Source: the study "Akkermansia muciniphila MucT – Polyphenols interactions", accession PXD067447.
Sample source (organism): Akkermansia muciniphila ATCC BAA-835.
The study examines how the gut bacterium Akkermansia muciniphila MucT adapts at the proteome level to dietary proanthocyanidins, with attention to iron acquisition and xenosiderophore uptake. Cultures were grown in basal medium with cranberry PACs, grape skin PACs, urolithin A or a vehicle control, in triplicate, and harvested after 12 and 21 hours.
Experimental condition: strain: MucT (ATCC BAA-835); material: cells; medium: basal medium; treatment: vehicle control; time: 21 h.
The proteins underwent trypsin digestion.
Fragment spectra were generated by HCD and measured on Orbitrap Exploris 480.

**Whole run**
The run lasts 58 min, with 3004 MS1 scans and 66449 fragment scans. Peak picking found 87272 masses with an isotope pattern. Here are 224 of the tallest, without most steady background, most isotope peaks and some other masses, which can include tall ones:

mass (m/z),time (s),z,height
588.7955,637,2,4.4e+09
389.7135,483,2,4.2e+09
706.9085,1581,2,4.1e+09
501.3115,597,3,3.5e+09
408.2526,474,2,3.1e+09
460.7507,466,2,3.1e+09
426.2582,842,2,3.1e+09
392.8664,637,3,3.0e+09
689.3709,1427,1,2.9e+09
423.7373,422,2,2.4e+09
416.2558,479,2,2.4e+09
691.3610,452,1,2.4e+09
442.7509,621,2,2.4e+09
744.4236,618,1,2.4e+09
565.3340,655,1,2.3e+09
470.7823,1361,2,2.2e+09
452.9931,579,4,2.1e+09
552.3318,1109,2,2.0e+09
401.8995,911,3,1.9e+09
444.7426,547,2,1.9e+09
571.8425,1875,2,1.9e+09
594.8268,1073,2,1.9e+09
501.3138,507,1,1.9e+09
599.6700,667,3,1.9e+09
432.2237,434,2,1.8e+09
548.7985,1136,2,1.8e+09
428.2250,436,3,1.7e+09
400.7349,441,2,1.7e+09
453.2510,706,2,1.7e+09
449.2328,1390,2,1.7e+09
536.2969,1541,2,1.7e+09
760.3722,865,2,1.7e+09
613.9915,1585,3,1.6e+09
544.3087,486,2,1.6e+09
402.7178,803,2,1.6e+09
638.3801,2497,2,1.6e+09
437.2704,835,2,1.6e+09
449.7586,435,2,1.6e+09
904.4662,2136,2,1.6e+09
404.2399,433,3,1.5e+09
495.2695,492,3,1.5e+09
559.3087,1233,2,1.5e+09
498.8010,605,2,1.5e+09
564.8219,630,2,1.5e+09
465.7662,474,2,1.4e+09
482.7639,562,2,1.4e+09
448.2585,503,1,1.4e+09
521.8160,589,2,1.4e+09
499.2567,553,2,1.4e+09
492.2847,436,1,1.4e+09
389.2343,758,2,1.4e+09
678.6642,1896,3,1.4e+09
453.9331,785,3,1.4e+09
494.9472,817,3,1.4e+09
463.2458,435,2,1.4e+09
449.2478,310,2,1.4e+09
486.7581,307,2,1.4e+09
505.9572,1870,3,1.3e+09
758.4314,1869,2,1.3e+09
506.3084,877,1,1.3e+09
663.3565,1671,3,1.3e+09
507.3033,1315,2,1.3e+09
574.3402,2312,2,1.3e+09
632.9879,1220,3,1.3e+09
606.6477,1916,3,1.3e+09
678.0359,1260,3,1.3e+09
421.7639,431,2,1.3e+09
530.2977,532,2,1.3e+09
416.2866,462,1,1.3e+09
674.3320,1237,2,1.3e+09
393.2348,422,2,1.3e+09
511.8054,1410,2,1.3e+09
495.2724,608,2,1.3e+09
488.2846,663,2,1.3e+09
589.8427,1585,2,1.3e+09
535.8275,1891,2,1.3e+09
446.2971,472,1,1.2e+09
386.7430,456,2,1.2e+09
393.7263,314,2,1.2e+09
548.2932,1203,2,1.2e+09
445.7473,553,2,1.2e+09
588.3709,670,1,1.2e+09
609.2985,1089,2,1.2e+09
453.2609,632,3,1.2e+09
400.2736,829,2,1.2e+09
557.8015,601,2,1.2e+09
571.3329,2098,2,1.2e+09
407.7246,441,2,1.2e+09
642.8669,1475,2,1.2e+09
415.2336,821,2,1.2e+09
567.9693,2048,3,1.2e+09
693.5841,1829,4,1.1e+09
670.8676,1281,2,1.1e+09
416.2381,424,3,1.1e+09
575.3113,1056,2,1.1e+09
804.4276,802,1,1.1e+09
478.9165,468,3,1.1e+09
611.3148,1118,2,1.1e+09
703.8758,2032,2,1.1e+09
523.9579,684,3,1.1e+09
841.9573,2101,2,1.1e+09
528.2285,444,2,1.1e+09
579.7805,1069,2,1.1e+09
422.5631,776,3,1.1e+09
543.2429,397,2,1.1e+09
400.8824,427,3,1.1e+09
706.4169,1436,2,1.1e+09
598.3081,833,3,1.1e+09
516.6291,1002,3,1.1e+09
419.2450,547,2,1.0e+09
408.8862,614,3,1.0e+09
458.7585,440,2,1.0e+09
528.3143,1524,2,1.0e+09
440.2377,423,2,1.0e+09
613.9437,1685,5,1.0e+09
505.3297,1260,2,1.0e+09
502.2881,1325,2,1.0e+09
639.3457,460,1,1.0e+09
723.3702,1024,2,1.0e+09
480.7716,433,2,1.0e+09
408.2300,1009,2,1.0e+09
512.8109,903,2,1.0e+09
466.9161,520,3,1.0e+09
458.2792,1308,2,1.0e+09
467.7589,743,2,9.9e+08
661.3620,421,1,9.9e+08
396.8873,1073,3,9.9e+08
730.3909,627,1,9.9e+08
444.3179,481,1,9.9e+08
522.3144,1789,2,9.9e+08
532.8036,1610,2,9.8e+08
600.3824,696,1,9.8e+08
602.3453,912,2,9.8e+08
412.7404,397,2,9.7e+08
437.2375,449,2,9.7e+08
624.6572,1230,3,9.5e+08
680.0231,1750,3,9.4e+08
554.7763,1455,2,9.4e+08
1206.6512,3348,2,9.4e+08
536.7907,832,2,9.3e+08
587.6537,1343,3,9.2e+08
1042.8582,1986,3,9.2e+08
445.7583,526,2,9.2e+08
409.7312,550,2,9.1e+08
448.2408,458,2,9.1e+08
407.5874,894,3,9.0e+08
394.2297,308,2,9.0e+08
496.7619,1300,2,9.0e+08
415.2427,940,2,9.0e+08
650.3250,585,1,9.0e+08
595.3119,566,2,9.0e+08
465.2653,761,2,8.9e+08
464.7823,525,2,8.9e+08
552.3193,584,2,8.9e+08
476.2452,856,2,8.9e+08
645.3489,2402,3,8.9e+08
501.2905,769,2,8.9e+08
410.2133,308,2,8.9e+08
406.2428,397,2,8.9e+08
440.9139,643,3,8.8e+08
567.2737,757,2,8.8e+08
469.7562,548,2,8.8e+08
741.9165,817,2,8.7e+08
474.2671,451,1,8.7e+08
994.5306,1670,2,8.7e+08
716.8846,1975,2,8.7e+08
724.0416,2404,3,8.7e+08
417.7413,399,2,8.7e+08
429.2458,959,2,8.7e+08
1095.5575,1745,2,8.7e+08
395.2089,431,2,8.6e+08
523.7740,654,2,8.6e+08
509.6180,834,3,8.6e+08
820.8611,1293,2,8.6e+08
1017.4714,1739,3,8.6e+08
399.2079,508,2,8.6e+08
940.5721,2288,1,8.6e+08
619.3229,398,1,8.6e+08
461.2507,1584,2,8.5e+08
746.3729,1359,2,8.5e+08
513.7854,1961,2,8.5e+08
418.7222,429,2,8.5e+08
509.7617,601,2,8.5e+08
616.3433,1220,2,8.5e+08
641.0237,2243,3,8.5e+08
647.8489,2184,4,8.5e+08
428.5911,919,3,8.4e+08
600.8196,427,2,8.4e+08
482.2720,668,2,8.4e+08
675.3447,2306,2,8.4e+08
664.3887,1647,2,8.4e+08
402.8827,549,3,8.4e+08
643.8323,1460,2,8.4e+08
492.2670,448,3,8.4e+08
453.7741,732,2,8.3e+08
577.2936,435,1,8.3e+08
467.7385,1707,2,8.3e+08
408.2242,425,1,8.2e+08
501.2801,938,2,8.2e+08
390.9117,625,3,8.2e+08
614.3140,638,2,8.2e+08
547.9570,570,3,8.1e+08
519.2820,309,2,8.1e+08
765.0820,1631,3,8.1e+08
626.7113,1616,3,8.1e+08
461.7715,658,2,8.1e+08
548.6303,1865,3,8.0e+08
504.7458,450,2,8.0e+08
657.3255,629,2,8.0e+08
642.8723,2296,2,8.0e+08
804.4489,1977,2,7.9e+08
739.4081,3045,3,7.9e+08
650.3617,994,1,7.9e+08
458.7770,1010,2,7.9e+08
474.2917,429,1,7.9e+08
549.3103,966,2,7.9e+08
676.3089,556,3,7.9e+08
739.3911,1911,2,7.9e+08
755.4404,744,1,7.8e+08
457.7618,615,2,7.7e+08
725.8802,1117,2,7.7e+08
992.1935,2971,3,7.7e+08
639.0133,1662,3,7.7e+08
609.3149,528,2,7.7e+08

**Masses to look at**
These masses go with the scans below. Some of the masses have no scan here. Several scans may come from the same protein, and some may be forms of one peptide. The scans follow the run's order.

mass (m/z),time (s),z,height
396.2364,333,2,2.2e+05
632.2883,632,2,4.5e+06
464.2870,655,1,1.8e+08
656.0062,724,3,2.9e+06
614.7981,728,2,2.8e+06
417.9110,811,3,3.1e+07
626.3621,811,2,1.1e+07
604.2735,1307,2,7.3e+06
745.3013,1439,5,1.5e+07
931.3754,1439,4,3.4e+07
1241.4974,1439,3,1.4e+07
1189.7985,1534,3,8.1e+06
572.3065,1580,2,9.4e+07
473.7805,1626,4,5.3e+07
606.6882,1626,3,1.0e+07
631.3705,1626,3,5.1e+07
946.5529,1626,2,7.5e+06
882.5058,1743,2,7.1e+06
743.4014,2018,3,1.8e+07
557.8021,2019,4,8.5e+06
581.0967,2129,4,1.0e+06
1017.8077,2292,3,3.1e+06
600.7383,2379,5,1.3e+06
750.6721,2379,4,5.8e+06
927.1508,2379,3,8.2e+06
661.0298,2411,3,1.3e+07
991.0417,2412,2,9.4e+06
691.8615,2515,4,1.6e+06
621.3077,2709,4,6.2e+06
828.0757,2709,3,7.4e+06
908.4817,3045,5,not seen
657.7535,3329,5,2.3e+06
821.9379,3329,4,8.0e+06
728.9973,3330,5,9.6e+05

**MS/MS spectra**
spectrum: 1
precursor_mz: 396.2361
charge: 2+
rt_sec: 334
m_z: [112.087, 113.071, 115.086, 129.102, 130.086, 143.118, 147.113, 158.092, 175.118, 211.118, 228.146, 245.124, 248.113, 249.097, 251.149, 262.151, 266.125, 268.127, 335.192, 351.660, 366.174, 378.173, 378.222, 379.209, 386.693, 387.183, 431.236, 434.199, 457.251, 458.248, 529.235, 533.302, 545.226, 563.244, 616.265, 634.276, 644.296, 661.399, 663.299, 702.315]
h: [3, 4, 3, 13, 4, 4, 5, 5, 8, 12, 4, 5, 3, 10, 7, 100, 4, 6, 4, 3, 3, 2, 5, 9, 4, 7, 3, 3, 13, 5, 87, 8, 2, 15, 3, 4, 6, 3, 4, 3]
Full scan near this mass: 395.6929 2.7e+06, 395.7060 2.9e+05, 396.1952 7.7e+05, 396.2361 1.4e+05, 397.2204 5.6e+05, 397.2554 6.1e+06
ID: not identified

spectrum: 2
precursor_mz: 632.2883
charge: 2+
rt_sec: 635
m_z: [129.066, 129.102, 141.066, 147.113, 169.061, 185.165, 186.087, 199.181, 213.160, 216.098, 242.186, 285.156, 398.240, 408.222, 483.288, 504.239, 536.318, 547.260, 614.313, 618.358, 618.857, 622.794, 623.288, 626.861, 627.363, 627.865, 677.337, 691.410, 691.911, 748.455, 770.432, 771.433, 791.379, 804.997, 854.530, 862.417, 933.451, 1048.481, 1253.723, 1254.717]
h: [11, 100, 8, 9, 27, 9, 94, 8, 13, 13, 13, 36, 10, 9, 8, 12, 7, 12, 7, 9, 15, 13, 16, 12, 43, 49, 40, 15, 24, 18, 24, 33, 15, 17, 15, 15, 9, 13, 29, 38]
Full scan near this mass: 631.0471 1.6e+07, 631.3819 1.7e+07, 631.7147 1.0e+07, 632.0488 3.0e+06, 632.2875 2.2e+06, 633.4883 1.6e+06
ID: NTDAANPGANYR
Reliability: good, 90%
Alternatives: none
From: Siroheme decarboxylase (Amuc_0542, B2UP10)
What each peak is: y6 = 677.337, precursor-18^2+ = 623.288, y7 = 791.379, y8 = 862.417, y10 = 1048.481, b2 = 216.098, y9 = 933.451
Probably co-isolated: GQVIIKPGTVKPHKNFK/3 at m/z 631.05, with y1 = 147.113, b2 = 186.087, b3 = 285.156, b4 = 398.240, y3 = 408.222, y4 = 536.318, y6 = 770.432

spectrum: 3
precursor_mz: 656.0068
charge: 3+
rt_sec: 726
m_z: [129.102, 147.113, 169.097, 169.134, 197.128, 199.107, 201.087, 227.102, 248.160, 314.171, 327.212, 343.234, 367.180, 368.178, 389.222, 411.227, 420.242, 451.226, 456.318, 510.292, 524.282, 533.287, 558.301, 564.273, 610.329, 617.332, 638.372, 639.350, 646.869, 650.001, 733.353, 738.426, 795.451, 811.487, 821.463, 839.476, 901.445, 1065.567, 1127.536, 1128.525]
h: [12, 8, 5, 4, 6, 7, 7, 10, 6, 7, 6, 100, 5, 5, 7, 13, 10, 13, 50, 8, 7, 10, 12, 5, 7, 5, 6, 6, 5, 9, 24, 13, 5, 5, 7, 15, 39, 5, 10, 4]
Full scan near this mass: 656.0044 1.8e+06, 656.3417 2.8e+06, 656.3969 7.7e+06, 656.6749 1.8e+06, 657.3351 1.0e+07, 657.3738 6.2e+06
ID: GLRPGEKTPEPAPMQETK
Reliability: good, 90%
Alternatives: none
From: Siroheme decarboxylase (Amuc_0542, B2UP10)
What each peak is: y8 = 901.445, y6 = 733.353, b8 = 839.476, b7 = 738.426, y8^2+ = 451.226, y1-18 = 129.102, b10^2+ = 533.287, y10 = 1127.536, b8^2+ = 420.242, internal PE = 227.102, precursor-18^3+ = 650.001, y1 = 147.113, internal TP = 199.107, b6 = 610.329, b10-18^2+ = 524.282, b8-18 = 821.463, y2 = 248.160, b3 = 327.212, b10 = 1065.567, internal PA = 169.097, y10^2+ = 564.273, b12^2+ = 617.332, y6^2+ = 367.180

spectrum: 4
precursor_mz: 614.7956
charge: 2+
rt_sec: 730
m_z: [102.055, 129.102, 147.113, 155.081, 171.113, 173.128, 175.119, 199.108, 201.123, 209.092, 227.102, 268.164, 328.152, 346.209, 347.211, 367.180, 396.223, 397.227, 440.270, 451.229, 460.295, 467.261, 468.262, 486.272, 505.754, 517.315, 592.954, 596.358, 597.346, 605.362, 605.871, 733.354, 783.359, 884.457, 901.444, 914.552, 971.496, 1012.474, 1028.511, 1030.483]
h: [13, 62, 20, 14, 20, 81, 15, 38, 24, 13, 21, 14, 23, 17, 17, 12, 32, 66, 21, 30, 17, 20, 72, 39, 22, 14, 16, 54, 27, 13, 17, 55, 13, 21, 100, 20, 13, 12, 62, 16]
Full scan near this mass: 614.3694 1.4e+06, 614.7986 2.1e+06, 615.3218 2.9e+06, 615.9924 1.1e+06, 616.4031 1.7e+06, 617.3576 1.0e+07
Against scan 3, this peptide measures about 737.42 Da lighter. The peaks in common include scan 3's y1, y6, y6^2+, y8 and y8^2+. Shifted by that mass: scan 3's b10 to 328.152 (b3 here).
ID: TPEPAPMQETK
Reliability: good, 90%
Alternatives: none
From: Siroheme decarboxylase (Amuc_0542, B2UP10)
What each peak is: y8 = 901.444, y1-18 = 129.102, y6 = 733.354, b2 = 199.108, y8^2+ = 451.229, b3 = 328.152, a2 = 171.113, y1 = 147.113, y9 = 1030.483, immonium E = 102.055, y6^2+ = 367.180, y9-18 = 1012.474

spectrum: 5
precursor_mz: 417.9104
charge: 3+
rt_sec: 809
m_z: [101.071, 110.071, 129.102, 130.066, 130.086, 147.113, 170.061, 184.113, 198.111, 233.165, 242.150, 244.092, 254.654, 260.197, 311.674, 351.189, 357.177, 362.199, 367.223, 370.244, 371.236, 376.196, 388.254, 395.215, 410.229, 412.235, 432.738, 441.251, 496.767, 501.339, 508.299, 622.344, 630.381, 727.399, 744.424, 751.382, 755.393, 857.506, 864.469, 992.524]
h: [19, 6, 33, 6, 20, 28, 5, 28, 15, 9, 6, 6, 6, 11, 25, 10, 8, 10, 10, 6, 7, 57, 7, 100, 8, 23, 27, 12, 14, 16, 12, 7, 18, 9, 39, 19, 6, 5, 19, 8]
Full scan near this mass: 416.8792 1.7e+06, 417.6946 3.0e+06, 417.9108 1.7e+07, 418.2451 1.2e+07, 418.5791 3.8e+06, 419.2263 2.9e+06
ID: RTHLNELQLK
Reliability: firm, 99%
Alternatives: none
From: RNA polymerase, sigma-24 subunit, ECF subfamily (Amuc_0459, B2UNI5)
What each peak is: b3 = 395.215, b6^2+ = 376.196, y6 = 744.424, y1-18 = 129.102, y1 = 147.113, b7^2+ = 432.738, b5^2+ = 311.674, precursor-17^3+ = 412.235, y1-17 = 130.086, b6 = 751.382, b7 = 864.469, immonium Q = 101.071, y5 = 630.381, y4 = 501.339, b3^2+ = 198.111, b8^2+ = 496.767, b4 = 508.299, y2 = 260.197, a3 = 367.223, y6-17 = 727.399, internal LNE = 357.177, b8 = 992.524, b5 = 622.344, y3 = 388.254, y3-18 = 370.244, b4^2+ = 254.654, immonium H = 110.071, internal NE = 244.092, internal LQ = 242.150, y7 = 857.506

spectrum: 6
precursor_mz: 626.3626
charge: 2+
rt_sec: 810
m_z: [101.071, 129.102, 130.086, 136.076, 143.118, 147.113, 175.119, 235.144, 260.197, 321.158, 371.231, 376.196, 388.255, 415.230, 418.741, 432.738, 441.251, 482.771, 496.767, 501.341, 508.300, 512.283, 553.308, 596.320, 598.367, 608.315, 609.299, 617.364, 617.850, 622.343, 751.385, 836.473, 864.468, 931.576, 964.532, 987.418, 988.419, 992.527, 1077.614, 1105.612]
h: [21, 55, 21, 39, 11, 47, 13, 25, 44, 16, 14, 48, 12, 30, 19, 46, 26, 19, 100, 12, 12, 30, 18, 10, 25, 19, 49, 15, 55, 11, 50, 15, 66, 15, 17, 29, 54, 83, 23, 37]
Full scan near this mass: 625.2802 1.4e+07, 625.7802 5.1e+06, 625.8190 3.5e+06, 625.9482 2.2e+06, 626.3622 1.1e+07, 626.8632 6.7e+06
Same neutral mass as scan 5, at another charge and at about the same time. Recurring here: scan 5's b7, b7^2+, b8, b8^2+, y1, y2, y3 and y4.
ID: RTHLNELQLK
Reliability: firm, 99%
Alternatives: none
From: RNA polymerase, sigma-24 subunit, ECF subfamily (Amuc_0459, B2UNI5)
What each peak is: b8^2+ = 496.767, b8 = 992.527, b7 = 864.468, precursor-17^2+ = 617.850, y1-18 = 129.102, b6 = 751.385, b6^2+ = 376.196, y1 = 147.113, b7^2+ = 432.738, y2 = 260.197, b9 = 1105.612, y9-18 = 1077.614, immonium Q = 101.071, y1-17 = 130.086, b9^2+ = 553.308, a8 = 964.532, a7 = 836.473, y3-17 = 371.231, b4 = 508.300, y4 = 501.341, y3 = 388.255, b5 = 622.343

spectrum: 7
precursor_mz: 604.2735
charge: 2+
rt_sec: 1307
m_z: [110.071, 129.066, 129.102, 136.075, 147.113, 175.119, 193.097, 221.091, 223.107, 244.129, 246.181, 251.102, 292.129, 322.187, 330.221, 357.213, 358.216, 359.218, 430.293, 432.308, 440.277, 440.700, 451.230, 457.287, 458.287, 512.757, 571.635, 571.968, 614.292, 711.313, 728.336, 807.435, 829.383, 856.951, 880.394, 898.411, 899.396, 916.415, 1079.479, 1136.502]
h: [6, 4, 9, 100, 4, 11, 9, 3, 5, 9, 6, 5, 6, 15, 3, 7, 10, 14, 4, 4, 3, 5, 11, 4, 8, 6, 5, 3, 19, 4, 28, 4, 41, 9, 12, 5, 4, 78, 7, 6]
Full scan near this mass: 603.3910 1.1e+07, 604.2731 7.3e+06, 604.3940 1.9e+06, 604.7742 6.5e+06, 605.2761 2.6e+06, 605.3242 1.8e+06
ID: AGYSTNYEFR
Reliability: firm, 99%
Alternatives: none
From: Uncharacterized protein (Amuc_0433, B2UNF9)
What each peak is: immonium Y = 136.075, y7 = 916.415, y6 = 829.383, y5 = 728.336, y4 = 614.292, y2 = 322.187, y1 = 175.119, y3 = 451.230, internal GY-28 = 193.097, y8 = 1079.479, b3 = 292.129, y9 = 1136.502, internal YS-28 = 223.107, internal YS = 251.102, y7-18 = 898.411, b2 = 129.066, y5-17 = 711.313, y7-17 = 899.396, internal GY = 221.091

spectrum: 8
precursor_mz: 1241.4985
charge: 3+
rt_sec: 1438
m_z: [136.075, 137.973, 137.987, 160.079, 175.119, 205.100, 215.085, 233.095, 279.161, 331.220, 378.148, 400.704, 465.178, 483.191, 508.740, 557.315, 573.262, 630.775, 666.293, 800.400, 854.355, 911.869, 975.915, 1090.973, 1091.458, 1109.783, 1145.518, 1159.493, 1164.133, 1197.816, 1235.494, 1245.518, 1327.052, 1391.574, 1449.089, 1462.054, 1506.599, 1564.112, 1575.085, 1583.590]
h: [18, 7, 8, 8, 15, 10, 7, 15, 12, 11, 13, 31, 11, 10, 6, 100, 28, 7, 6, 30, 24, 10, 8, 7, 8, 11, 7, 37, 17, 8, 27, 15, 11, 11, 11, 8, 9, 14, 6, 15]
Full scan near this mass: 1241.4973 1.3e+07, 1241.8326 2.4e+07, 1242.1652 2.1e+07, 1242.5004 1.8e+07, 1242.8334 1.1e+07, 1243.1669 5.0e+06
ID: MTYSLDDDEYGDHTEKDMNMADETDGADPERR
Reliability: firm, 99%
Alternatives: none
From: RNA polymerase, sigma-24 subunit, ECF subfamily (Amuc_0459, B2UNI5)
What each peak is: y4 = 557.315, y20^2+ = 1159.493, y7^2+ = 400.704, y7 = 800.400, y10^2+ = 573.262, precursor-18^3+ = 1235.494, y15^2+ = 854.355, immonium Y = 136.075, y30^3+ = 1164.133, b28^2+ = 1583.590, y22^2+ = 1245.518, b2 = 233.095, y1 = 175.119, y27^2+ = 1564.112, b3-18 = 378.148, y4^2+ = 279.161, y2 = 331.220, y25^2+ = 1449.089, y29^3+ = 1109.783, b4-18 = 465.178, y23^2+ = 1327.052, y24^2+ = 1391.574, b4 = 483.191, a2 = 205.100, y16^2+ = 911.869, y26^2+ = 1506.599, y17^2+ = 975.915, b25^2+ = 1462.054, y31^3+ = 1197.816, b2-18 = 215.085, y10 = 1145.518, y11^2+ = 630.775, y12^2+ = 666.293, y9^2+ = 508.740, b28-17^2+ = 1575.085

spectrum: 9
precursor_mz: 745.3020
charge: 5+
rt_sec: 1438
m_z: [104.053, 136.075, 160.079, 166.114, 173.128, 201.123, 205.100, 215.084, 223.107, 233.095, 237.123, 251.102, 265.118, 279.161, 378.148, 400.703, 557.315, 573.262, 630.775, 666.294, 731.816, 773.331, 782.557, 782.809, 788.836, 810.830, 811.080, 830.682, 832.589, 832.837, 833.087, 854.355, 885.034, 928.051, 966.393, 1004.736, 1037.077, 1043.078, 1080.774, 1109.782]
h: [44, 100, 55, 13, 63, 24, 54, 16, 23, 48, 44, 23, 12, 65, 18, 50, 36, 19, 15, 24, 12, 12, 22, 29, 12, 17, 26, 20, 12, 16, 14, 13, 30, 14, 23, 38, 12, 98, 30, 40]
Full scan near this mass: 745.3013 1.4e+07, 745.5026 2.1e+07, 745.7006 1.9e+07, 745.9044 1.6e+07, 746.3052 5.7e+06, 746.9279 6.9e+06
Same neutral mass as scan 8, in a different charge state and at about the same time. Shared peaks include scan 8's y4, y4^2+, y7^2+, y10^2+, y11^2+, y12^2+, y15^2+ and y29^3+.
ID: MTYSLDDDEYGDHTEKDMNMADETDGADPERR
Reliability: firm, 99%
Alternatives: none
From: RNA polymerase, sigma-24 subunit, ECF subfamily (Amuc_0459, B2UNI5)
What each peak is: immonium Y = 136.075, y27^3+ = 1043.078, y4^2+ = 279.161, internal SL-28 = 173.128, a2 = 205.100, y7^2+ = 400.703, b2 = 233.095, internal TY-28 = 237.123, immonium M = 104.053, y29^3+ = 1109.782, y26^3+ = 1004.736, y4 = 557.315, y23^3+ = 885.034, y28^3+ = 1080.774, internal SL = 201.123, y12^2+ = 666.294, internal YS-28 = 223.107, y25^3+ = 966.393, internal YS = 251.102, y22^3+ = 830.682, y10^2+ = 573.262, b3-18 = 378.148, b2-18 = 215.084, y11^2+ = 630.775, y24^3+ = 928.051, y2^2+ = 166.114, y15^2+ = 854.355, y13^2+ = 731.816, internal TY = 265.118, y14^2+ = 788.836, y20^3+ = 773.331

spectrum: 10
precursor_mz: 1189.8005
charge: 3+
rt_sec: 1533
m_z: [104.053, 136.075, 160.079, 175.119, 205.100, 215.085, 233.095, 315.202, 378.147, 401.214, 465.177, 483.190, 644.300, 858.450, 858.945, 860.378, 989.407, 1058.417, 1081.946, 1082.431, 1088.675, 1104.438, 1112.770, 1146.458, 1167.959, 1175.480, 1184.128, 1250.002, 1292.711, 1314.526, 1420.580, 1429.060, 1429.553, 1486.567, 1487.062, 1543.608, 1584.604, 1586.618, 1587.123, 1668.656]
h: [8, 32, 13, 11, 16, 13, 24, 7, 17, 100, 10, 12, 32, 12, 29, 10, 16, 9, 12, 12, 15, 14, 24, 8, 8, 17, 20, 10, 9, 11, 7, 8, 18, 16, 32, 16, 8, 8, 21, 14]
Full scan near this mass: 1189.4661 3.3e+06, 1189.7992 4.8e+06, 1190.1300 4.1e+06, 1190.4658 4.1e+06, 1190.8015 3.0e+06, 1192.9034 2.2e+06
ID: MTYSLDDDEYGDHTEKDMN[+0.9840]MADETDGADPER
Reliability: tentative, 45%
Alternatives: none
From: RNA polymerase, sigma-24 subunit, ECF subfamily (Amuc_0459, B2UNI5), if the peptide is right
What each peak is: y3 = 401.214, y6 = 644.300, immonium Y = 136.075, y26^2+ 13C = 1487.062, b2 = 233.095, y28^2+ 13C = 1587.123, precursor-17^3+ = 1184.128, y25^2+ 13C = 1429.553, y11 = 1175.480, b3-18 = 378.147, y26^2+ = 1486.567, a2 = 205.100, y9 = 989.407, y10 = 1104.438, b2-18 = 215.085, y19^2+ = 1081.946, b4 = 483.190, y1 = 175.119, b4-18 = 465.177, y8 = 860.378, y25^2+ = 1429.060, y28^2+ = 1586.618, immonium M = 104.053, y21^2+ = 1167.959

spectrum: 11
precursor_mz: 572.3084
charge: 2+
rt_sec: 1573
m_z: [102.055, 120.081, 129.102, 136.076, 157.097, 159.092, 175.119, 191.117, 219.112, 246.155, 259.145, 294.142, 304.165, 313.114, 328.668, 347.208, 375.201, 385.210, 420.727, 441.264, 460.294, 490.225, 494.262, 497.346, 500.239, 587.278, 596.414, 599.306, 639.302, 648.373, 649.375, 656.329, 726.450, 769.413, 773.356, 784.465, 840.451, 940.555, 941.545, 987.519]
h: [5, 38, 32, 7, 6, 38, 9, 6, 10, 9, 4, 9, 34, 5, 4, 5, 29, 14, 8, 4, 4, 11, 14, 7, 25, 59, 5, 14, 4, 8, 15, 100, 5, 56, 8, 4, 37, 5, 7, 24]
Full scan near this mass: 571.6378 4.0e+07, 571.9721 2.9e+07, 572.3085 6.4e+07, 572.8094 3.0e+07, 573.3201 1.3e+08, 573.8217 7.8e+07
ID: GVFALGVGHMR
Reliability: firm, 99%
Alternatives: none
From: Siroheme decarboxylase (Amuc_0542, B2UP10)
What each peak is: y6 = 656.329, y7 = 769.413, immonium F = 120.081, y8 = 840.451, b3 = 304.165, a2 = 129.102, b4 = 375.201, y4 = 500.239, y9 = 987.519, y7^2+ = 385.210, y5 = 599.306, y9^2+ = 494.262, internal FA = 219.112, y1 = 175.119, y8^2+ = 420.727, b2 = 157.097, internal FA-28 = 191.117, a4 = 347.208, y6^2+ = 328.668, y6-17 = 639.302
Probably co-isolated: KIVGVVETNWPDEAR/3 at m/z 571.64, with y2 = 246.155, y4 = 490.225, b5 = 497.346, y5 = 587.278, b6 = 596.414, y6 = 773.356

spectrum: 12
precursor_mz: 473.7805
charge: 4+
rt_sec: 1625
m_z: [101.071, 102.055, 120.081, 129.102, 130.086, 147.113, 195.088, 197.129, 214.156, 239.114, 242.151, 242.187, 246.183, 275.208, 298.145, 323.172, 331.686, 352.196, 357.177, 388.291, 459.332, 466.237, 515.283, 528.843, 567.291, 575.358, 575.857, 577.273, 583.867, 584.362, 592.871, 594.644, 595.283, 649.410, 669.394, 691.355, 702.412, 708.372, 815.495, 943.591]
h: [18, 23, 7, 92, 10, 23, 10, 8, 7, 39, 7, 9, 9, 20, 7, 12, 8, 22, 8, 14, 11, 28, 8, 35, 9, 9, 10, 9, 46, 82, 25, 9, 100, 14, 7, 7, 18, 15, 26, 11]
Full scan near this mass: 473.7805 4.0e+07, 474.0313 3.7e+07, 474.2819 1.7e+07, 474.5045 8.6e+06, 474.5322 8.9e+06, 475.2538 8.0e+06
ID: THLNELQLKINEALKK
Reliability: firm, 99%
Alternatives: none
From: RNA polymerase, sigma-24 subunit, ECF subfamily (Amuc_0459, B2UNI5)
What each peak is: b5 = 595.283, y1-18 = 129.102, y10-17^2+ = 584.362, y10-18^2+ = 583.867, b2 = 239.114, y9^2+ = 528.843, b4 = 466.237, y7 = 815.495, y10^2+ = 592.871, immonium E = 102.055, y1 = 147.113, b3 = 352.196, y2 = 275.208, y6 = 702.412, immonium Q = 101.071, b6 = 708.372, y11^2+ = 649.410, y3 = 388.291, y4 = 459.332, y8 = 943.591, y1-17 = 130.086, a5 = 567.291, internal LK = 242.187, b5-18 = 577.273, internal LNE = 357.177, internal LQ-28 = 214.156, internal LQ = 242.151, b5^2+ = 298.145

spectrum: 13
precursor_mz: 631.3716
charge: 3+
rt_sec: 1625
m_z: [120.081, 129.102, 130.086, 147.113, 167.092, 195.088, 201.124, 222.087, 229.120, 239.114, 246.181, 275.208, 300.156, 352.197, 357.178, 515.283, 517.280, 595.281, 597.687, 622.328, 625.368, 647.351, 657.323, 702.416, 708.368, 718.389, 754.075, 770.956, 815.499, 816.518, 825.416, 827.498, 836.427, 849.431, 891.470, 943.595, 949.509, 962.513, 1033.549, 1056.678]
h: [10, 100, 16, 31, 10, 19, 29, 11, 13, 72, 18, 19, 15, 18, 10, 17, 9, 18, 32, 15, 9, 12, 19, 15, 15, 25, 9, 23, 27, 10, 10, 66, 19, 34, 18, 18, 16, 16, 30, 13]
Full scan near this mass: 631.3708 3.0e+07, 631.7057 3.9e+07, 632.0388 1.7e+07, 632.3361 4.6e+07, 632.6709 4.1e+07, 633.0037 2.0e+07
Same neutral mass as scan 12, at another charge and at about the same time. Shared peaks include scan 12's b3, b5, b6, y1, y2, y6, y7 and y8.
ID: THLNELQLKINEALKK
Reliability: firm, 99%
Alternatives: none
From: RNA polymerase, sigma-24 subunit, ECF subfamily (Amuc_0459, B2UNI5)
What each peak is: y1-18 = 129.102, b2 = 239.114, y14^2+ = 827.498, y15^3+ = 597.687, y1 = 147.113, y7 = 815.499, y13^2+ = 770.956, y2 = 275.208, b7 = 836.427, b3 = 352.197, y8 = 943.595, b5 = 595.281, y1-17 = 130.086, b8 = 949.509, b6 = 708.368, y6 = 702.416, y9 = 1056.678, internal LNE = 357.178, precursor-18^3+ = 625.368
Probably co-isolated: EVALMAWGEKK/2 at m/z 631.33, with b2 = 229.120, b3 = 300.156, y5 = 647.351, y6 = 718.389, y7 = 849.431, y8 = 962.513, y9 = 1033.549

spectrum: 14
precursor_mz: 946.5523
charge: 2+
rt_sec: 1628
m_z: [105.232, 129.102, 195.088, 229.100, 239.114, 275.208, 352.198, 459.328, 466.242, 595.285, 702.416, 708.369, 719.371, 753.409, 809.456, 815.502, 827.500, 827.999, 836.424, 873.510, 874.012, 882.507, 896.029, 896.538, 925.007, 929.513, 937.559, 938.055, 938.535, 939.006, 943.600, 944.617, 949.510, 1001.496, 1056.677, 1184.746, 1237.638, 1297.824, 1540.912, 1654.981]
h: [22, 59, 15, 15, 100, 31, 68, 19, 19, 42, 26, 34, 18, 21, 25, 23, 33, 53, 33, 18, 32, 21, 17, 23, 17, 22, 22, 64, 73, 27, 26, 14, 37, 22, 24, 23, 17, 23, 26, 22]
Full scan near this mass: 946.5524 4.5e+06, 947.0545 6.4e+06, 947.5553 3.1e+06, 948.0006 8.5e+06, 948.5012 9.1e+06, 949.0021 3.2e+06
Same neutral mass as scan 12, in a different charge state and at about the same time. Recurring here: scan 12's b4, b5, b6, y2, y4, y6, y7 and y8.
ID: THLNELQLKINEALKK
Reliability: firm, 99%
Alternatives: none
From: RNA polymerase, sigma-24 subunit, ECF subfamily (Amuc_0459, B2UNI5)
What each peak is: b2 = 239.114, b3 = 352.198, y1-18 = 129.102, y14^2+ 13C = 827.999, b5 = 595.285, b8 = 949.510, b6 = 708.369, b7 = 836.424, y14^2+ = 827.500, b15^2+ 13C = 874.012, y2 = 275.208, y13 = 1540.912, y6 = 702.416, y8 = 943.600, b14^2+ = 809.456, y9 = 1056.677, y11 = 1297.824, y7 = 815.502, y10 = 1184.746, y15^2+ 13C = 896.538, precursor-18^2+ = 937.559, b4 = 466.242, y4 = 459.328, b15^2+ = 873.510, y15^2+ = 896.029

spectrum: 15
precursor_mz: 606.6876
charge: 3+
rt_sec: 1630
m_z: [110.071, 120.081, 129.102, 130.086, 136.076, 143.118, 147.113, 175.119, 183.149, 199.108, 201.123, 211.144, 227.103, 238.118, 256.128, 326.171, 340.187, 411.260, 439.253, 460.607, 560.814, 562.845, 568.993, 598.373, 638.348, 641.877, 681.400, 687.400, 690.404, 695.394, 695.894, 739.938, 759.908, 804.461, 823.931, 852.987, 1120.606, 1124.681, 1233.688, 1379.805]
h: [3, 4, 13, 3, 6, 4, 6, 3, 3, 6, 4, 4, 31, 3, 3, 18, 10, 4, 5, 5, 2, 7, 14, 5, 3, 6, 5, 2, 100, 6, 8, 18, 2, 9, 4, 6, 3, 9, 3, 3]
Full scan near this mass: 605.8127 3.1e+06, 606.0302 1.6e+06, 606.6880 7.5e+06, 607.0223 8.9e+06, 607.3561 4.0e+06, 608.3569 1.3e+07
ID: IPEVPSAPALRPVSGSIK
Reliability: firm, 99%
Alternatives: none
From: Uncharacterized protein (Amuc_0433, B2UNF9)
What each peak is: y14^2+ = 690.404, internal PE = 227.103, y15^2+ = 739.938, internal PEV = 326.171, y17^3+ = 568.993, y1-18 = 129.102, b3 = 340.187, y16^2+ = 804.461, y11 = 1124.681, y11^2+ = 562.845, y1 = 147.113, internal PE-28 = 199.108, y13^2+ = 641.877, y17^2+ = 852.987, b4 = 439.253, y14-18^2+ = 681.400, b2 = 211.144, internal SI = 201.123, a4 = 411.260, a2 = 183.149, internal PSA-18 = 238.118, y14 = 1379.805, y1-17 = 130.086, internal PSA = 256.128, y7 = 687.400

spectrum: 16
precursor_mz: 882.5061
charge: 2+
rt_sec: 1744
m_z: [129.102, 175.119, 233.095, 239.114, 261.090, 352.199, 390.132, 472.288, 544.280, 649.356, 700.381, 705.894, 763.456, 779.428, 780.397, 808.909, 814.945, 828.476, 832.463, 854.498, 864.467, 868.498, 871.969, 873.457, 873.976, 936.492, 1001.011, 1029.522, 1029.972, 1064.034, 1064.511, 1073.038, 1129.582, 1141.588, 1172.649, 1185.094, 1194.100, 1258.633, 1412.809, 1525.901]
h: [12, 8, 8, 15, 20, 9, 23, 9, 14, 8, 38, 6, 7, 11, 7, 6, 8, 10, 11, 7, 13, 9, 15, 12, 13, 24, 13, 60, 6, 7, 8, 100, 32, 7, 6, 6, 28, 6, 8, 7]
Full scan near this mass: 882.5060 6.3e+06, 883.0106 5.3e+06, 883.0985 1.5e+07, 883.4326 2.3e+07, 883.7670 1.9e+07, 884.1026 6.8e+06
Relative to scan 14, this peptide measures about 128.09 Da lighter. Recurring here: scan 14's b2 and b3. Moved by the same mass, divided by the ion's charge: scan 14's y13 to 1412.809 (y12 here), y14^2+ to 763.456 (y13^2+ here).
ID: THLNELQLKINEALK
Reliability: tentative, 60%
Alternatives: none
From: RNA polymerase, sigma-24 subunit, ECF subfamily (Amuc_0459, B2UNI5), if the peptide is right
What each peak is: b2 = 239.114, precursor-17^2+ = 873.976, y1-18 = 129.102, b3 = 352.199, y12 = 1412.809, y13 = 1525.901, y13^2+ = 763.456

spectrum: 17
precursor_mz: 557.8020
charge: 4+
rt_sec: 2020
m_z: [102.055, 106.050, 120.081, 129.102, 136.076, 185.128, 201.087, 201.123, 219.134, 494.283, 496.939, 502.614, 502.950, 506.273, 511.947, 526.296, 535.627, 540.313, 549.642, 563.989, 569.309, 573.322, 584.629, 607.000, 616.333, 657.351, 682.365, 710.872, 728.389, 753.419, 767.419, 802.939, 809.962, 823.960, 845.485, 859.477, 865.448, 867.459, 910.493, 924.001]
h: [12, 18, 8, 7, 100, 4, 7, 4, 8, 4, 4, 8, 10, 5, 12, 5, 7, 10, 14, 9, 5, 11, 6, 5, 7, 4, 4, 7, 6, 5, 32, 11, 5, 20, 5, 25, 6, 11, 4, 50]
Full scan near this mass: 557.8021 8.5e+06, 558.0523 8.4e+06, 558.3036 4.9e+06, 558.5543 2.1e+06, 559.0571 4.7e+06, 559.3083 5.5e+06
ID: SRLHYAHKELQGLLAEYLS
Reliability: firm, 99%
Alternatives: none
From: RNA polymerase, sigma-24 subunit, ECF subfamily (Amuc_0459, B2UNI5)
What each peak is: immonium Y = 136.076, b16^2+ = 924.001, b13^2+ = 767.419, b15^2+ = 859.477, b14^2+ = 823.960, y1 = 106.050, b14^3+ = 549.642, b13^3+ = 511.947, immonium E = 102.055, b15^3+ = 573.322, y2 = 219.134, b12^2+ = 710.872, b16^3+ = 616.333, internal AE = 201.087, b7 = 865.448, b6 = 728.389, b11^2+ = 682.365, b4 = 494.283, b5 = 657.351, y2-18 = 201.123, internal LA = 185.128

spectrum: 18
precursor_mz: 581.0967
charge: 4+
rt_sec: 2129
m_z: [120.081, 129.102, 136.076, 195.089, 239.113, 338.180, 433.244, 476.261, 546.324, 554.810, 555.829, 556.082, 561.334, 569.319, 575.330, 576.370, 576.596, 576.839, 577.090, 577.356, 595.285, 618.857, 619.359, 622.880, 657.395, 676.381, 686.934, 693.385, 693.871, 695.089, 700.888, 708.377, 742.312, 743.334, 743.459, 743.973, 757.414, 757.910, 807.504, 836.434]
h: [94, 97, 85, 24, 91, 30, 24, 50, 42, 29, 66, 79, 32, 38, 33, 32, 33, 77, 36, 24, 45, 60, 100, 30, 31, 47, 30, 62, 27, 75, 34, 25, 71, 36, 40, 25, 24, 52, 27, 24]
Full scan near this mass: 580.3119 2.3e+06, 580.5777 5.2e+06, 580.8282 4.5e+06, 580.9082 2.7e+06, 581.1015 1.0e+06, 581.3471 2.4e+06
Against scan 13, the neutral mass is about 429.26 Da heavier. Shared peaks include scan 13's b2, b5, b6 and b7. Shifted by that mass: scan 13's y1 to 576.370 (y5 here).
ID: THLNELQLKINEALKKLSTK
Reliability: good, 90%
Alternatives: none
From: RNA polymerase, sigma-24 subunit, ECF subfamily (Amuc_0459, B2UNI5)
What each peak is: y1-18 = 129.102, b2 = 239.113, y19^4+ 13C = 556.082, precursor-17^4+ = 576.839, y18^3+ = 695.089, y19^4+ = 555.829, b5 = 595.285, y13^2+ = 743.459, precursor-17^4+ 13C = 577.090, precursor-18^4+ = 576.596, y5 = 576.370, y17^3+ = 657.395, y11^2+ = 622.880, y12^2+ = 686.934, y14^2+ = 807.504, b6 = 708.377, b7 = 836.434

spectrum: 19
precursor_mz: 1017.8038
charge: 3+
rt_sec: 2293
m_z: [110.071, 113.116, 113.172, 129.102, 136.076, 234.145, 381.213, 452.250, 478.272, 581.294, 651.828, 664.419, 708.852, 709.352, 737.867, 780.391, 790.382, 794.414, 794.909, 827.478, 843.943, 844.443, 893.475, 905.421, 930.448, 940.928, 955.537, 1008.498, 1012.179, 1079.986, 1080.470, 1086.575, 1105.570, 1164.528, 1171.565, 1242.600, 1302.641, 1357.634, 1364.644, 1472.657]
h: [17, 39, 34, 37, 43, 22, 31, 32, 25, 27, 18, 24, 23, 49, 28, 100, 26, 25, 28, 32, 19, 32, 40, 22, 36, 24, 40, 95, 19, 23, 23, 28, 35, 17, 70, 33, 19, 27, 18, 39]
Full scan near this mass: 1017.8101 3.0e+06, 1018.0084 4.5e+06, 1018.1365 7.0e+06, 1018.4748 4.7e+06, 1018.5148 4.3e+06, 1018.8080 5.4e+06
ID: KLHATLYQMTDNYDDAYDIAQEAFSK
Reliability: firm, 99%
Alternatives: none
From: RNA polymerase, sigma-24 subunit, ECF subfamily (Amuc_0459, B2UNI5)
What each peak is: y7 = 780.391, y9 = 1008.498, y10 = 1171.565, y6 = 709.352, immonium Y = 136.076, y8 = 893.475, b8 = 955.537, y13 = 1472.657, y1-18 = 129.102, y11 = 1242.600, b7 = 827.478, y4 = 452.250, y3 = 381.213, b9 = 1086.575, y5 = 581.294, y12 = 1357.634, b13^2+ = 790.382, b8^2+ = 478.272, b6 = 664.419, b16^2+ = 940.928, b12^2+ = 708.852, y2 = 234.145, b11 = 1302.641, b11^2+ = 651.828, immonium H = 110.071

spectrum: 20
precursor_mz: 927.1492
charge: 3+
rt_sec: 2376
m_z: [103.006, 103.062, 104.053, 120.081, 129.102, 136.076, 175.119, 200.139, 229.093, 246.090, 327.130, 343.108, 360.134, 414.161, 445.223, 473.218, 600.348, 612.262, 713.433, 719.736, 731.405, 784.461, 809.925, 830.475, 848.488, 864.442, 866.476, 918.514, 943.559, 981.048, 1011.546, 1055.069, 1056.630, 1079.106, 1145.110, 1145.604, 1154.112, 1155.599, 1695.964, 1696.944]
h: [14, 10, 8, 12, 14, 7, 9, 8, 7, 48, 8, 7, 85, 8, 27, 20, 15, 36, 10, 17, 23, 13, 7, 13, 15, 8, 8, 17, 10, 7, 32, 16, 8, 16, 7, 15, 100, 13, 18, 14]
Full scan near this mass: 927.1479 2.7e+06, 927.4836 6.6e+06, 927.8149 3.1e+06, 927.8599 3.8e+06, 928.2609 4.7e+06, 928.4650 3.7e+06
ID: MNNIPTSPNDPVNTDILLVAEDRIK
Reliability: good, 90%
Alternatives: none
From: Siroheme decarboxylase (Amuc_0542, B2UP10)
What each peak is: y21^2+ = 1154.112, b3 = 360.134, b2 = 246.090, internal PTSPND = 612.262, y18^2+ = 1011.546, a4 = 445.223, y6 = 731.405, b4 = 473.218, y15 = 1695.964, y19^2+ = 1055.069, y15^2+ = 848.488, y21-17^2+ = 1145.604, y1-18 = 129.102, y7 = 830.475, y8 = 943.559, internal SPND = 414.161, y9 = 1056.630, y3-17^2+ = 200.139, internal PND = 327.130, immonium M = 104.053, y21-18^2+ = 1145.110, internal NN = 229.093, b3-17 = 343.108

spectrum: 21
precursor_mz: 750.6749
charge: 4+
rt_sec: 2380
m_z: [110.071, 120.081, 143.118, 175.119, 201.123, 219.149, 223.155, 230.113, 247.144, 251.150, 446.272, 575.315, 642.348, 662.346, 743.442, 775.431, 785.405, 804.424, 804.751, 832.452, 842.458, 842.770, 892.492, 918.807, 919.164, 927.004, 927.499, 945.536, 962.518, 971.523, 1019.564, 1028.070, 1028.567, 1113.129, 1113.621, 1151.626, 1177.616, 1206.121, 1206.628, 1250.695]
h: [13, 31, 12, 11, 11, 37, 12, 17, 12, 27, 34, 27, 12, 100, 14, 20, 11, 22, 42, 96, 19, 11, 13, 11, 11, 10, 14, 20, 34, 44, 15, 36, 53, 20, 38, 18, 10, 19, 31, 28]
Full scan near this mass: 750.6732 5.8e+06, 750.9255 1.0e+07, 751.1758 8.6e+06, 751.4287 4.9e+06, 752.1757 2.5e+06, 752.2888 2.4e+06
ID: EVVVLHDVKGLNHTEISALLGISEGTLR
Reliability: good, 90%
Alternatives: none
From: RNA polymerase, sigma-24 subunit, ECF subfamily (Amuc_0459, B2UNI5)
What each peak is: y6 = 662.346, y8 = 832.452, b19^2+ 13C = 1028.567, b18^2+ = 971.523, b19^2+ = 1028.070, y4 = 446.272, internal LH = 251.150, y5 = 575.315, y9 = 945.536, y7 = 775.431, b17-17^2+ = 927.499, immonium H = 110.071, b16^2+ = 892.492, internal LH-28 = 223.155, a2 = 201.123, y1 = 175.119, b17-18^2+ = 927.004

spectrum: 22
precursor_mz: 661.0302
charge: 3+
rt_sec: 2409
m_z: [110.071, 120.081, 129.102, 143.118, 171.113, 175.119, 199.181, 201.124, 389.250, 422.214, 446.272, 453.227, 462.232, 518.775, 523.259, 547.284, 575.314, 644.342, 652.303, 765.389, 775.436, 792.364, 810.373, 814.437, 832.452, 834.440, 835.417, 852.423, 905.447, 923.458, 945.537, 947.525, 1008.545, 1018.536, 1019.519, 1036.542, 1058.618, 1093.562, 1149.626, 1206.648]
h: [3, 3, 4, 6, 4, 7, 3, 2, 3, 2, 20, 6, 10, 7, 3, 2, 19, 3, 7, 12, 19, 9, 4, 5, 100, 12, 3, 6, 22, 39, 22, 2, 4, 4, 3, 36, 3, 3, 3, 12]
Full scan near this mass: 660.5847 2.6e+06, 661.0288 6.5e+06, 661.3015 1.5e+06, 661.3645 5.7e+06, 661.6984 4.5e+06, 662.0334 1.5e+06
Relative to scan 21, this peptide measures about 1018.60 Da lighter. The peaks in common include that scan's y1, y4, y5, y7, y8 and y9. Shifted by that mass, divided by the ion's charge: scan 21's b18^2+ to 462.232 (b9^2+ here), b19^2+ to 518.775 (b10^2+ here).
ID: GLNHTEISALLGISEGTLR
Reliability: firm, 99%
Alternatives: none
From: RNA polymerase, sigma-24 subunit, ECF subfamily (Amuc_0459, B2UNI5)
What each peak is: y8 = 832.452, b9 = 923.458, b10 = 1036.542, y9 = 945.537, b9-18 = 905.447, y4 = 446.272, y5 = 575.314, y7 = 775.436, b7 = 765.389, b12 = 1206.648, b9^2+ = 462.232, b6 = 652.303, y1 = 175.119, b10^2+ = 518.775, a2 = 143.118, b8 = 852.423, b9-18^2+ = 453.227, y8-18 = 814.437, b10-18 = 1018.536, a10 = 1008.545, b2 = 171.113, y6-18 = 644.342, b5 = 523.259, b10-17 = 1019.519, y10 = 1058.618, b11 = 1149.626, immonium H = 110.071, y3 = 389.250, internal IS = 201.124, b4 = 422.214

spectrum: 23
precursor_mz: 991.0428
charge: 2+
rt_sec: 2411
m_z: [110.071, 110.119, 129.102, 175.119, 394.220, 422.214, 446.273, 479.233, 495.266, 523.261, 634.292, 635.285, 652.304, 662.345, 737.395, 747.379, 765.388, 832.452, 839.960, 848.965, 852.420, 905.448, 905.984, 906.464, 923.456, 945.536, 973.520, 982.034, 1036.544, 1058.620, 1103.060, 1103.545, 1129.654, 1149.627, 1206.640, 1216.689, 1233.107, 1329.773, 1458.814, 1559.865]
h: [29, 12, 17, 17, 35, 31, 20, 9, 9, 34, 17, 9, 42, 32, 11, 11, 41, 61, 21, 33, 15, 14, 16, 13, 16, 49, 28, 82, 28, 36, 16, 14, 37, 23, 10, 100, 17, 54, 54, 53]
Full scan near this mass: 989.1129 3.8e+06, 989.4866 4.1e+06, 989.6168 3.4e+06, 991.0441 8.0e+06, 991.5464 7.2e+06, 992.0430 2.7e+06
The same neutral mass as scan 22, at another charge and at about the same time. The peaks in common include that scan's b10, b11, b12, y1, y4, y8, y9 and y10.
ID: GLNHTEISALLGISEGTLR
Reliability: firm, 99%
Alternatives: none
From: RNA polymerase, sigma-24 subunit, ECF subfamily (Amuc_0459, B2UNI5)
What each peak is: y12 = 1216.689, precursor-18^2+ = 982.034, y8 = 832.452, y13 = 1329.773, y14 = 1458.814, y15 = 1559.865, y9 = 945.536, b6 = 652.304, b7 = 765.388, y11 = 1129.654, y10 = 1058.620, a4 = 394.220, b5 = 523.261, y16^2+ = 848.965, y6 = 662.345, b4 = 422.214, immonium H = 110.071, b10 = 1036.544, b11 = 1149.627, y16-18^2+ = 839.960, y4 = 446.273, b6-18 = 634.292, y1 = 175.119, b9 = 923.456, y17^2+ = 905.984, b8 = 852.420, b9-18 = 905.448, a7 = 737.395, b7-18 = 747.379, b12 = 1206.640, a5 = 495.266

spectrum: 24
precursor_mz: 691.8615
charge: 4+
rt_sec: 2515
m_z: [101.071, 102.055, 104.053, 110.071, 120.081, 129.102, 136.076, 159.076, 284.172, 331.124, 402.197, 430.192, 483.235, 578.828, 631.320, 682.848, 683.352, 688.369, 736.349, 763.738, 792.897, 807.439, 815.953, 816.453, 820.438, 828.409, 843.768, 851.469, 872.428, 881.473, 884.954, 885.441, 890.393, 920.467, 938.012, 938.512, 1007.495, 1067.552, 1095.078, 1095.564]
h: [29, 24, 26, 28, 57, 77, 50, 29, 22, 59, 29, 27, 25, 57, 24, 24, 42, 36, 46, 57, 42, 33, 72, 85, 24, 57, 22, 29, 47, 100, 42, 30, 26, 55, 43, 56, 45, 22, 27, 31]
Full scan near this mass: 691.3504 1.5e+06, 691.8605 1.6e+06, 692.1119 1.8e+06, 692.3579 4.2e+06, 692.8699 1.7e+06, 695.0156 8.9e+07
ID: TGGDVFGGAQIMGVVHGLEKDAVLEHK
Reliability: good, 90%
Alternatives: none
From: Siroheme decarboxylase (Amuc_0542, B2UP10)
What each peak is: y16^2+ = 881.473, y15^2+ 13C = 816.453, y1-18 = 129.102, y15^2+ = 815.953, b4 = 331.124, immonium F = 120.081, y17^2+ 13C = 938.512, y17^2+ = 938.012, y12^2+ = 688.369, y15-17^2+ = 807.439, immonium Q = 101.071, b2 = 159.076, a5 = 402.197, immonium H = 110.071, b5 = 430.192, immonium M = 104.053, b10 = 890.393, immonium E = 102.055, y2 = 284.172

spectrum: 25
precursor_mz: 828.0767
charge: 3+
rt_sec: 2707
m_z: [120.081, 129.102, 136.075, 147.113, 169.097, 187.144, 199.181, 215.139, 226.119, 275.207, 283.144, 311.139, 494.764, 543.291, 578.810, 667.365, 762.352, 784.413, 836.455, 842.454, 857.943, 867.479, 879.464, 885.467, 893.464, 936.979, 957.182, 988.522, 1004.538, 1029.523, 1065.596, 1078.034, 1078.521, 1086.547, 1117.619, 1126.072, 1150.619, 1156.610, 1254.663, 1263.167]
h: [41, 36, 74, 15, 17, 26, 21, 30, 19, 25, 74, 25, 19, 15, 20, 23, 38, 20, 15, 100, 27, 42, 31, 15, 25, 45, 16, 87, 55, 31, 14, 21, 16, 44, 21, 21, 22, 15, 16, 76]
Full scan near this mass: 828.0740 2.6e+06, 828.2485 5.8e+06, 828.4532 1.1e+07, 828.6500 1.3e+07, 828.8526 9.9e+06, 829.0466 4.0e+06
ID: YFNGQSAFYTWLHSIAVNHAR
Reliability: firm, 99%
Alternatives: none
From: RNA polymerase, sigma-24 subunit, ECF subfamily (Amuc_0459, B2UNI5)
What each peak is: a2 = 283.144, immonium Y = 136.075, y9 = 1004.538, y16^2+ = 936.979, y19^2+ = 1086.547, y8 = 867.479, immonium F = 120.081, y18^2+ = 1029.523, y14^2+ = 857.943, b2 = 311.139, y15^2+ = 893.464, y6 = 667.365, y10 = 1117.619, y19-17^2+ = 1078.034, y13^2+ = 784.413

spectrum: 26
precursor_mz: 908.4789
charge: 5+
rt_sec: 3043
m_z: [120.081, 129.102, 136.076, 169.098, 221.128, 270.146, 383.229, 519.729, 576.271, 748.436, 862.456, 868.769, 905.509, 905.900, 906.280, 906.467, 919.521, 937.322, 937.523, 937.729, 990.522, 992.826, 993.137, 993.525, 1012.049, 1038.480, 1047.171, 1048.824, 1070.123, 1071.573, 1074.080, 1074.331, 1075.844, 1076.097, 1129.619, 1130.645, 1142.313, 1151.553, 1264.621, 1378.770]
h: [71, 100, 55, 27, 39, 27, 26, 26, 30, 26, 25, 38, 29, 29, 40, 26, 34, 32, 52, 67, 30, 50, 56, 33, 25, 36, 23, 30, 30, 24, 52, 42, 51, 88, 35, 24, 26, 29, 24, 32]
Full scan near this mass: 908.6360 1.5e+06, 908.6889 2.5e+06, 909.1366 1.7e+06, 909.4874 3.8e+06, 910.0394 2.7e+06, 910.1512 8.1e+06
ID: unknown

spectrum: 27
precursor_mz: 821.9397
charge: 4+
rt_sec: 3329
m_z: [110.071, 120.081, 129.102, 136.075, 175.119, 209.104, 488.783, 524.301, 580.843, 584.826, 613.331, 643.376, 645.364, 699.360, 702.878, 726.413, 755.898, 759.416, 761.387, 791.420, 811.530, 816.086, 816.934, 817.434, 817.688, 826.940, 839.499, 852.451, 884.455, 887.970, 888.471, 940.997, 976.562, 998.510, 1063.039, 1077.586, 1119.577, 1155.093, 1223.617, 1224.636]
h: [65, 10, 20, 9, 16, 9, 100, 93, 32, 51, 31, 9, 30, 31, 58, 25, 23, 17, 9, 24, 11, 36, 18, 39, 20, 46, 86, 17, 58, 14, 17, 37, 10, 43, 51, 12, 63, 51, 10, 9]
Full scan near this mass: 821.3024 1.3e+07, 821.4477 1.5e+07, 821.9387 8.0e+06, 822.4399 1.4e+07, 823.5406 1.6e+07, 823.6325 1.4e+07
ID: REVIDLIHALEDIDAALGGDGAARLPEAVER
Reliability: firm, 99%
Alternatives: none
From: YkgJ family cysteine cluster protein (Amuc_1449, B2UKZ8)
What each peak is: b8^2+ = 488.783, b9^2+ = 524.301, b7 = 839.499, immonium H = 110.071, y22^2+ = 1119.577, y18^2+ = 884.455, b12^2+ = 702.878, y21^2+ = 1063.039, y23^2+ = 1155.093, y11^2+ = 584.826, y17^2+ = 826.940, y20^2+ = 998.510, precursor-18^4+ = 817.434, y19^2+ = 940.997, y24^3+ = 816.086, b10^2+ = 580.843, y14^2+ = 699.360, b5 = 613.331, b11^2+ = 645.364, b6 = 726.413, y16^2+ = 791.420, y15^2+ = 755.898, precursor-17^4+ = 817.688, b14^2+ = 816.934, b16^2+ 13C = 888.471, b13^2+ = 759.416, b15^2+ = 852.451, y1 = 175.119, b16^2+ = 887.970, y24^2+ = 1223.617, b8 = 976.562, internal HA = 209.104

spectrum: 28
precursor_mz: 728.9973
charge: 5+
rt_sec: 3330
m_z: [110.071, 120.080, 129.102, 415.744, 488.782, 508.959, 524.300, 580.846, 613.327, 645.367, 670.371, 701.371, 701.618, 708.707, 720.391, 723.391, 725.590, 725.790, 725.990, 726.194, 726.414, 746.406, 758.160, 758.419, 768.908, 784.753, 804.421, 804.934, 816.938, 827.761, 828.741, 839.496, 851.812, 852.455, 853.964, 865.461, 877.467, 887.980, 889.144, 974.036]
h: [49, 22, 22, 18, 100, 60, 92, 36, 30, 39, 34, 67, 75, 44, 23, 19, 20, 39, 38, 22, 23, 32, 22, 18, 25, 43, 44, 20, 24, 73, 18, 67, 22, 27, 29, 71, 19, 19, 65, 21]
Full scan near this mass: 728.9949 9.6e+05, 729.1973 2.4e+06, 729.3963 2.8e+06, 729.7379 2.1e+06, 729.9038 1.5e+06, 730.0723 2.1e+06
Compared with scan 27, the neutral mass is about 356.22 Da heavier. Recurring here: that scan's b7, b8^2+, b9^2+, b10^2+, b11^2+, b14^2+, b15^2+ and b16^2+. Shifted by that mass, divided by the ion's charge: that scan's y14^2+ to 877.467 (y17^2+ here).
ID: REVIDLIHALEDIDAALGGDGAARLPEAVERLSR
Reliability: good, 90%
Alternatives: none
From: YkgJ family cysteine cluster protein (Amuc_1449, B2UKZ8)
What each peak is: b8^2+ = 488.782, b9^2+ = 524.300, y24^3+ = 827.761, y25^3+ = 865.461, b7 = 839.496, y26^3+ = 889.144, y14^3+ = 508.959, immonium H = 110.071, y21^3+ = 708.707, y23^3+ = 784.753, b11^2+ = 645.367, precursor-17^5+ 13C = 725.790, precursor-17^5+ 13C2 = 725.990, b10^2+ = 580.846, y20^3+ = 670.371, y22^3+ = 746.406, b5 = 613.327, b15^2+ = 852.455, b14^2+ = 816.938, b6 = 726.414, precursor-17^5+ 13C3 = 726.194, precursor-17^5+ = 725.590, b16^2+ = 887.980, y17^2+ = 877.467, y7^2+ = 415.744

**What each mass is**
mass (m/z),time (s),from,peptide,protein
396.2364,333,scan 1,unknown,-
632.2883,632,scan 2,NTDAANPGANYR,Siroheme decarboxylase (B2UP10)
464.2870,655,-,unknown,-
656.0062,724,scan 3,GLRPGEKTPEPAPMQETK,Siroheme decarboxylase (B2UP10)
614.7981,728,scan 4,TPEPAPMQETK,Siroheme decarboxylase (B2UP10)
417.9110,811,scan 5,RTHLNELQLK,"RNA polymerase, sigma-24 subunit, ECF subfamily (B2UNI5)"
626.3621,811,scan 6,RTHLNELQLK,"RNA polymerase, sigma-24 subunit, ECF subfamily (B2UNI5)"
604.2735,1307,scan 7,AGYSTNYEFR,Uncharacterized protein (B2UNF9)
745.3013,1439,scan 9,MTYSLDDDEYGDHTEKDMNMADETDGADPERR,"RNA polymerase, sigma-24 subunit, ECF subfamily (B2UNI5)"
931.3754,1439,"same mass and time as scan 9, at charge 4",MTYSLDDDEYGDHTEKDMNMADETDGADPERR,"RNA polymerase, sigma-24 subunit, ECF subfamily (B2UNI5)"
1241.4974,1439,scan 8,MTYSLDDDEYGDHTEKDMNMADETDGADPERR,"RNA polymerase, sigma-24 subunit, ECF subfamily (B2UNI5)"
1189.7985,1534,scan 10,MTYSLDDDEYGDHTEKDMN[+0.9840]MADETDGADPER (only a guess),"RNA polymerase, sigma-24 subunit, ECF subfamily (B2UNI5), if the peptide is right"
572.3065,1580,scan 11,GVFALGVGHMR,Siroheme decarboxylase (B2UP10)
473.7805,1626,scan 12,THLNELQLKINEALKK,"RNA polymerase, sigma-24 subunit, ECF subfamily (B2UNI5)"
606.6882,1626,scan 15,IPEVPSAPALRPVSGSIK,Uncharacterized protein (B2UNF9)
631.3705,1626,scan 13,THLNELQLKINEALKK,"RNA polymerase, sigma-24 subunit, ECF subfamily (B2UNI5)"
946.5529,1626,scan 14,THLNELQLKINEALKK,"RNA polymerase, sigma-24 subunit, ECF subfamily (B2UNI5)"
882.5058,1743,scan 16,THLNELQLKINEALK (uncertain),"RNA polymerase, sigma-24 subunit, ECF subfamily (B2UNI5), if the peptide is right"
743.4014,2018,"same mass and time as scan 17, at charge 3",SRLHYAHKELQGLLAEYLS,"RNA polymerase, sigma-24 subunit, ECF subfamily (B2UNI5)"
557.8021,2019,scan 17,SRLHYAHKELQGLLAEYLS,"RNA polymerase, sigma-24 subunit, ECF subfamily (B2UNI5)"
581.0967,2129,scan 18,THLNELQLKINEALKKLSTK,"RNA polymerase, sigma-24 subunit, ECF subfamily (B2UNI5)"
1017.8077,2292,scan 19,KLHATLYQMTDNYDDAYDIAQEAFSK,"RNA polymerase, sigma-24 subunit, ECF subfamily (B2UNI5)"
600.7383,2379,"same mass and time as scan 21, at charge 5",EVVVLHDVKGLNHTEISALLGISEGTLR,"RNA polymerase, sigma-24 subunit, ECF subfamily (B2UNI5)"
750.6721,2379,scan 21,EVVVLHDVKGLNHTEISALLGISEGTLR,"RNA polymerase, sigma-24 subunit, ECF subfamily (B2UNI5)"
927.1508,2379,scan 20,MNNIPTSPNDPVNTDILLVAEDRIK,Siroheme decarboxylase (B2UP10)
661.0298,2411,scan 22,GLNHTEISALLGISEGTLR,"RNA polymerase, sigma-24 subunit, ECF subfamily (B2UNI5)"
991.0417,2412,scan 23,GLNHTEISALLGISEGTLR,"RNA polymerase, sigma-24 subunit, ECF subfamily (B2UNI5)"
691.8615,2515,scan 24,TGGDVFGGAQIMGVVHGLEKDAVLEHK,Siroheme decarboxylase (B2UP10)
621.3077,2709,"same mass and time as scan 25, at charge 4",YFNGQSAFYTWLHSIAVNHAR,"RNA polymerase, sigma-24 subunit, ECF subfamily (B2UNI5)"
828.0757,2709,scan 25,YFNGQSAFYTWLHSIAVNHAR,"RNA polymerase, sigma-24 subunit, ECF subfamily (B2UNI5)"
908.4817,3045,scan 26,unknown,-
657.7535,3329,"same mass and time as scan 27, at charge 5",REVIDLIHALEDIDAALGGDGAARLPEAVER,YkgJ family cysteine cluster protein (B2UKZ8)
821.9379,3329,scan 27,REVIDLIHALEDIDAALGGDGAARLPEAVER,YkgJ family cysteine cluster protein (B2UKZ8)
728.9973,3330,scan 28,REVIDLIHALEDIDAALGGDGAARLPEAVERLSR,YkgJ family cysteine cluster protein (B2UKZ8)

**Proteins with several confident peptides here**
- Scans 2, 3, 4, 11, 20 and 24: 6 peptides of Siroheme decarboxylase (Amuc_0542, B2UP10). These scans cover residues 1-25, 107-118, 155-165, 168-185 and 296-322 of its 373 residues.
- Scans 5, 6, 8, 9, 12, 13, 14, 17, 18, 19, 21, 22, 23 and 25: 9 peptides of RNA polymerase, sigma-24 subunit, ECF subfamily (Amuc_0459, B2UNI5). These scans cover residues 37-62, 69-89, 99-150 and 153-199 of its 199 residues. Scans 10 and 16 may belong here too.
- Scans 7 and 15: 2 peptides of Uncharacterized protein (Amuc_0433, B2UNF9). These scans cover residues 28-55 of its 275 residues.
- Scans 27 and 28: 2 peptides of YkgJ family cysteine cluster protein (Amuc_1449, B2UKZ8). These scans cover residues 109-142 of its 153 residues.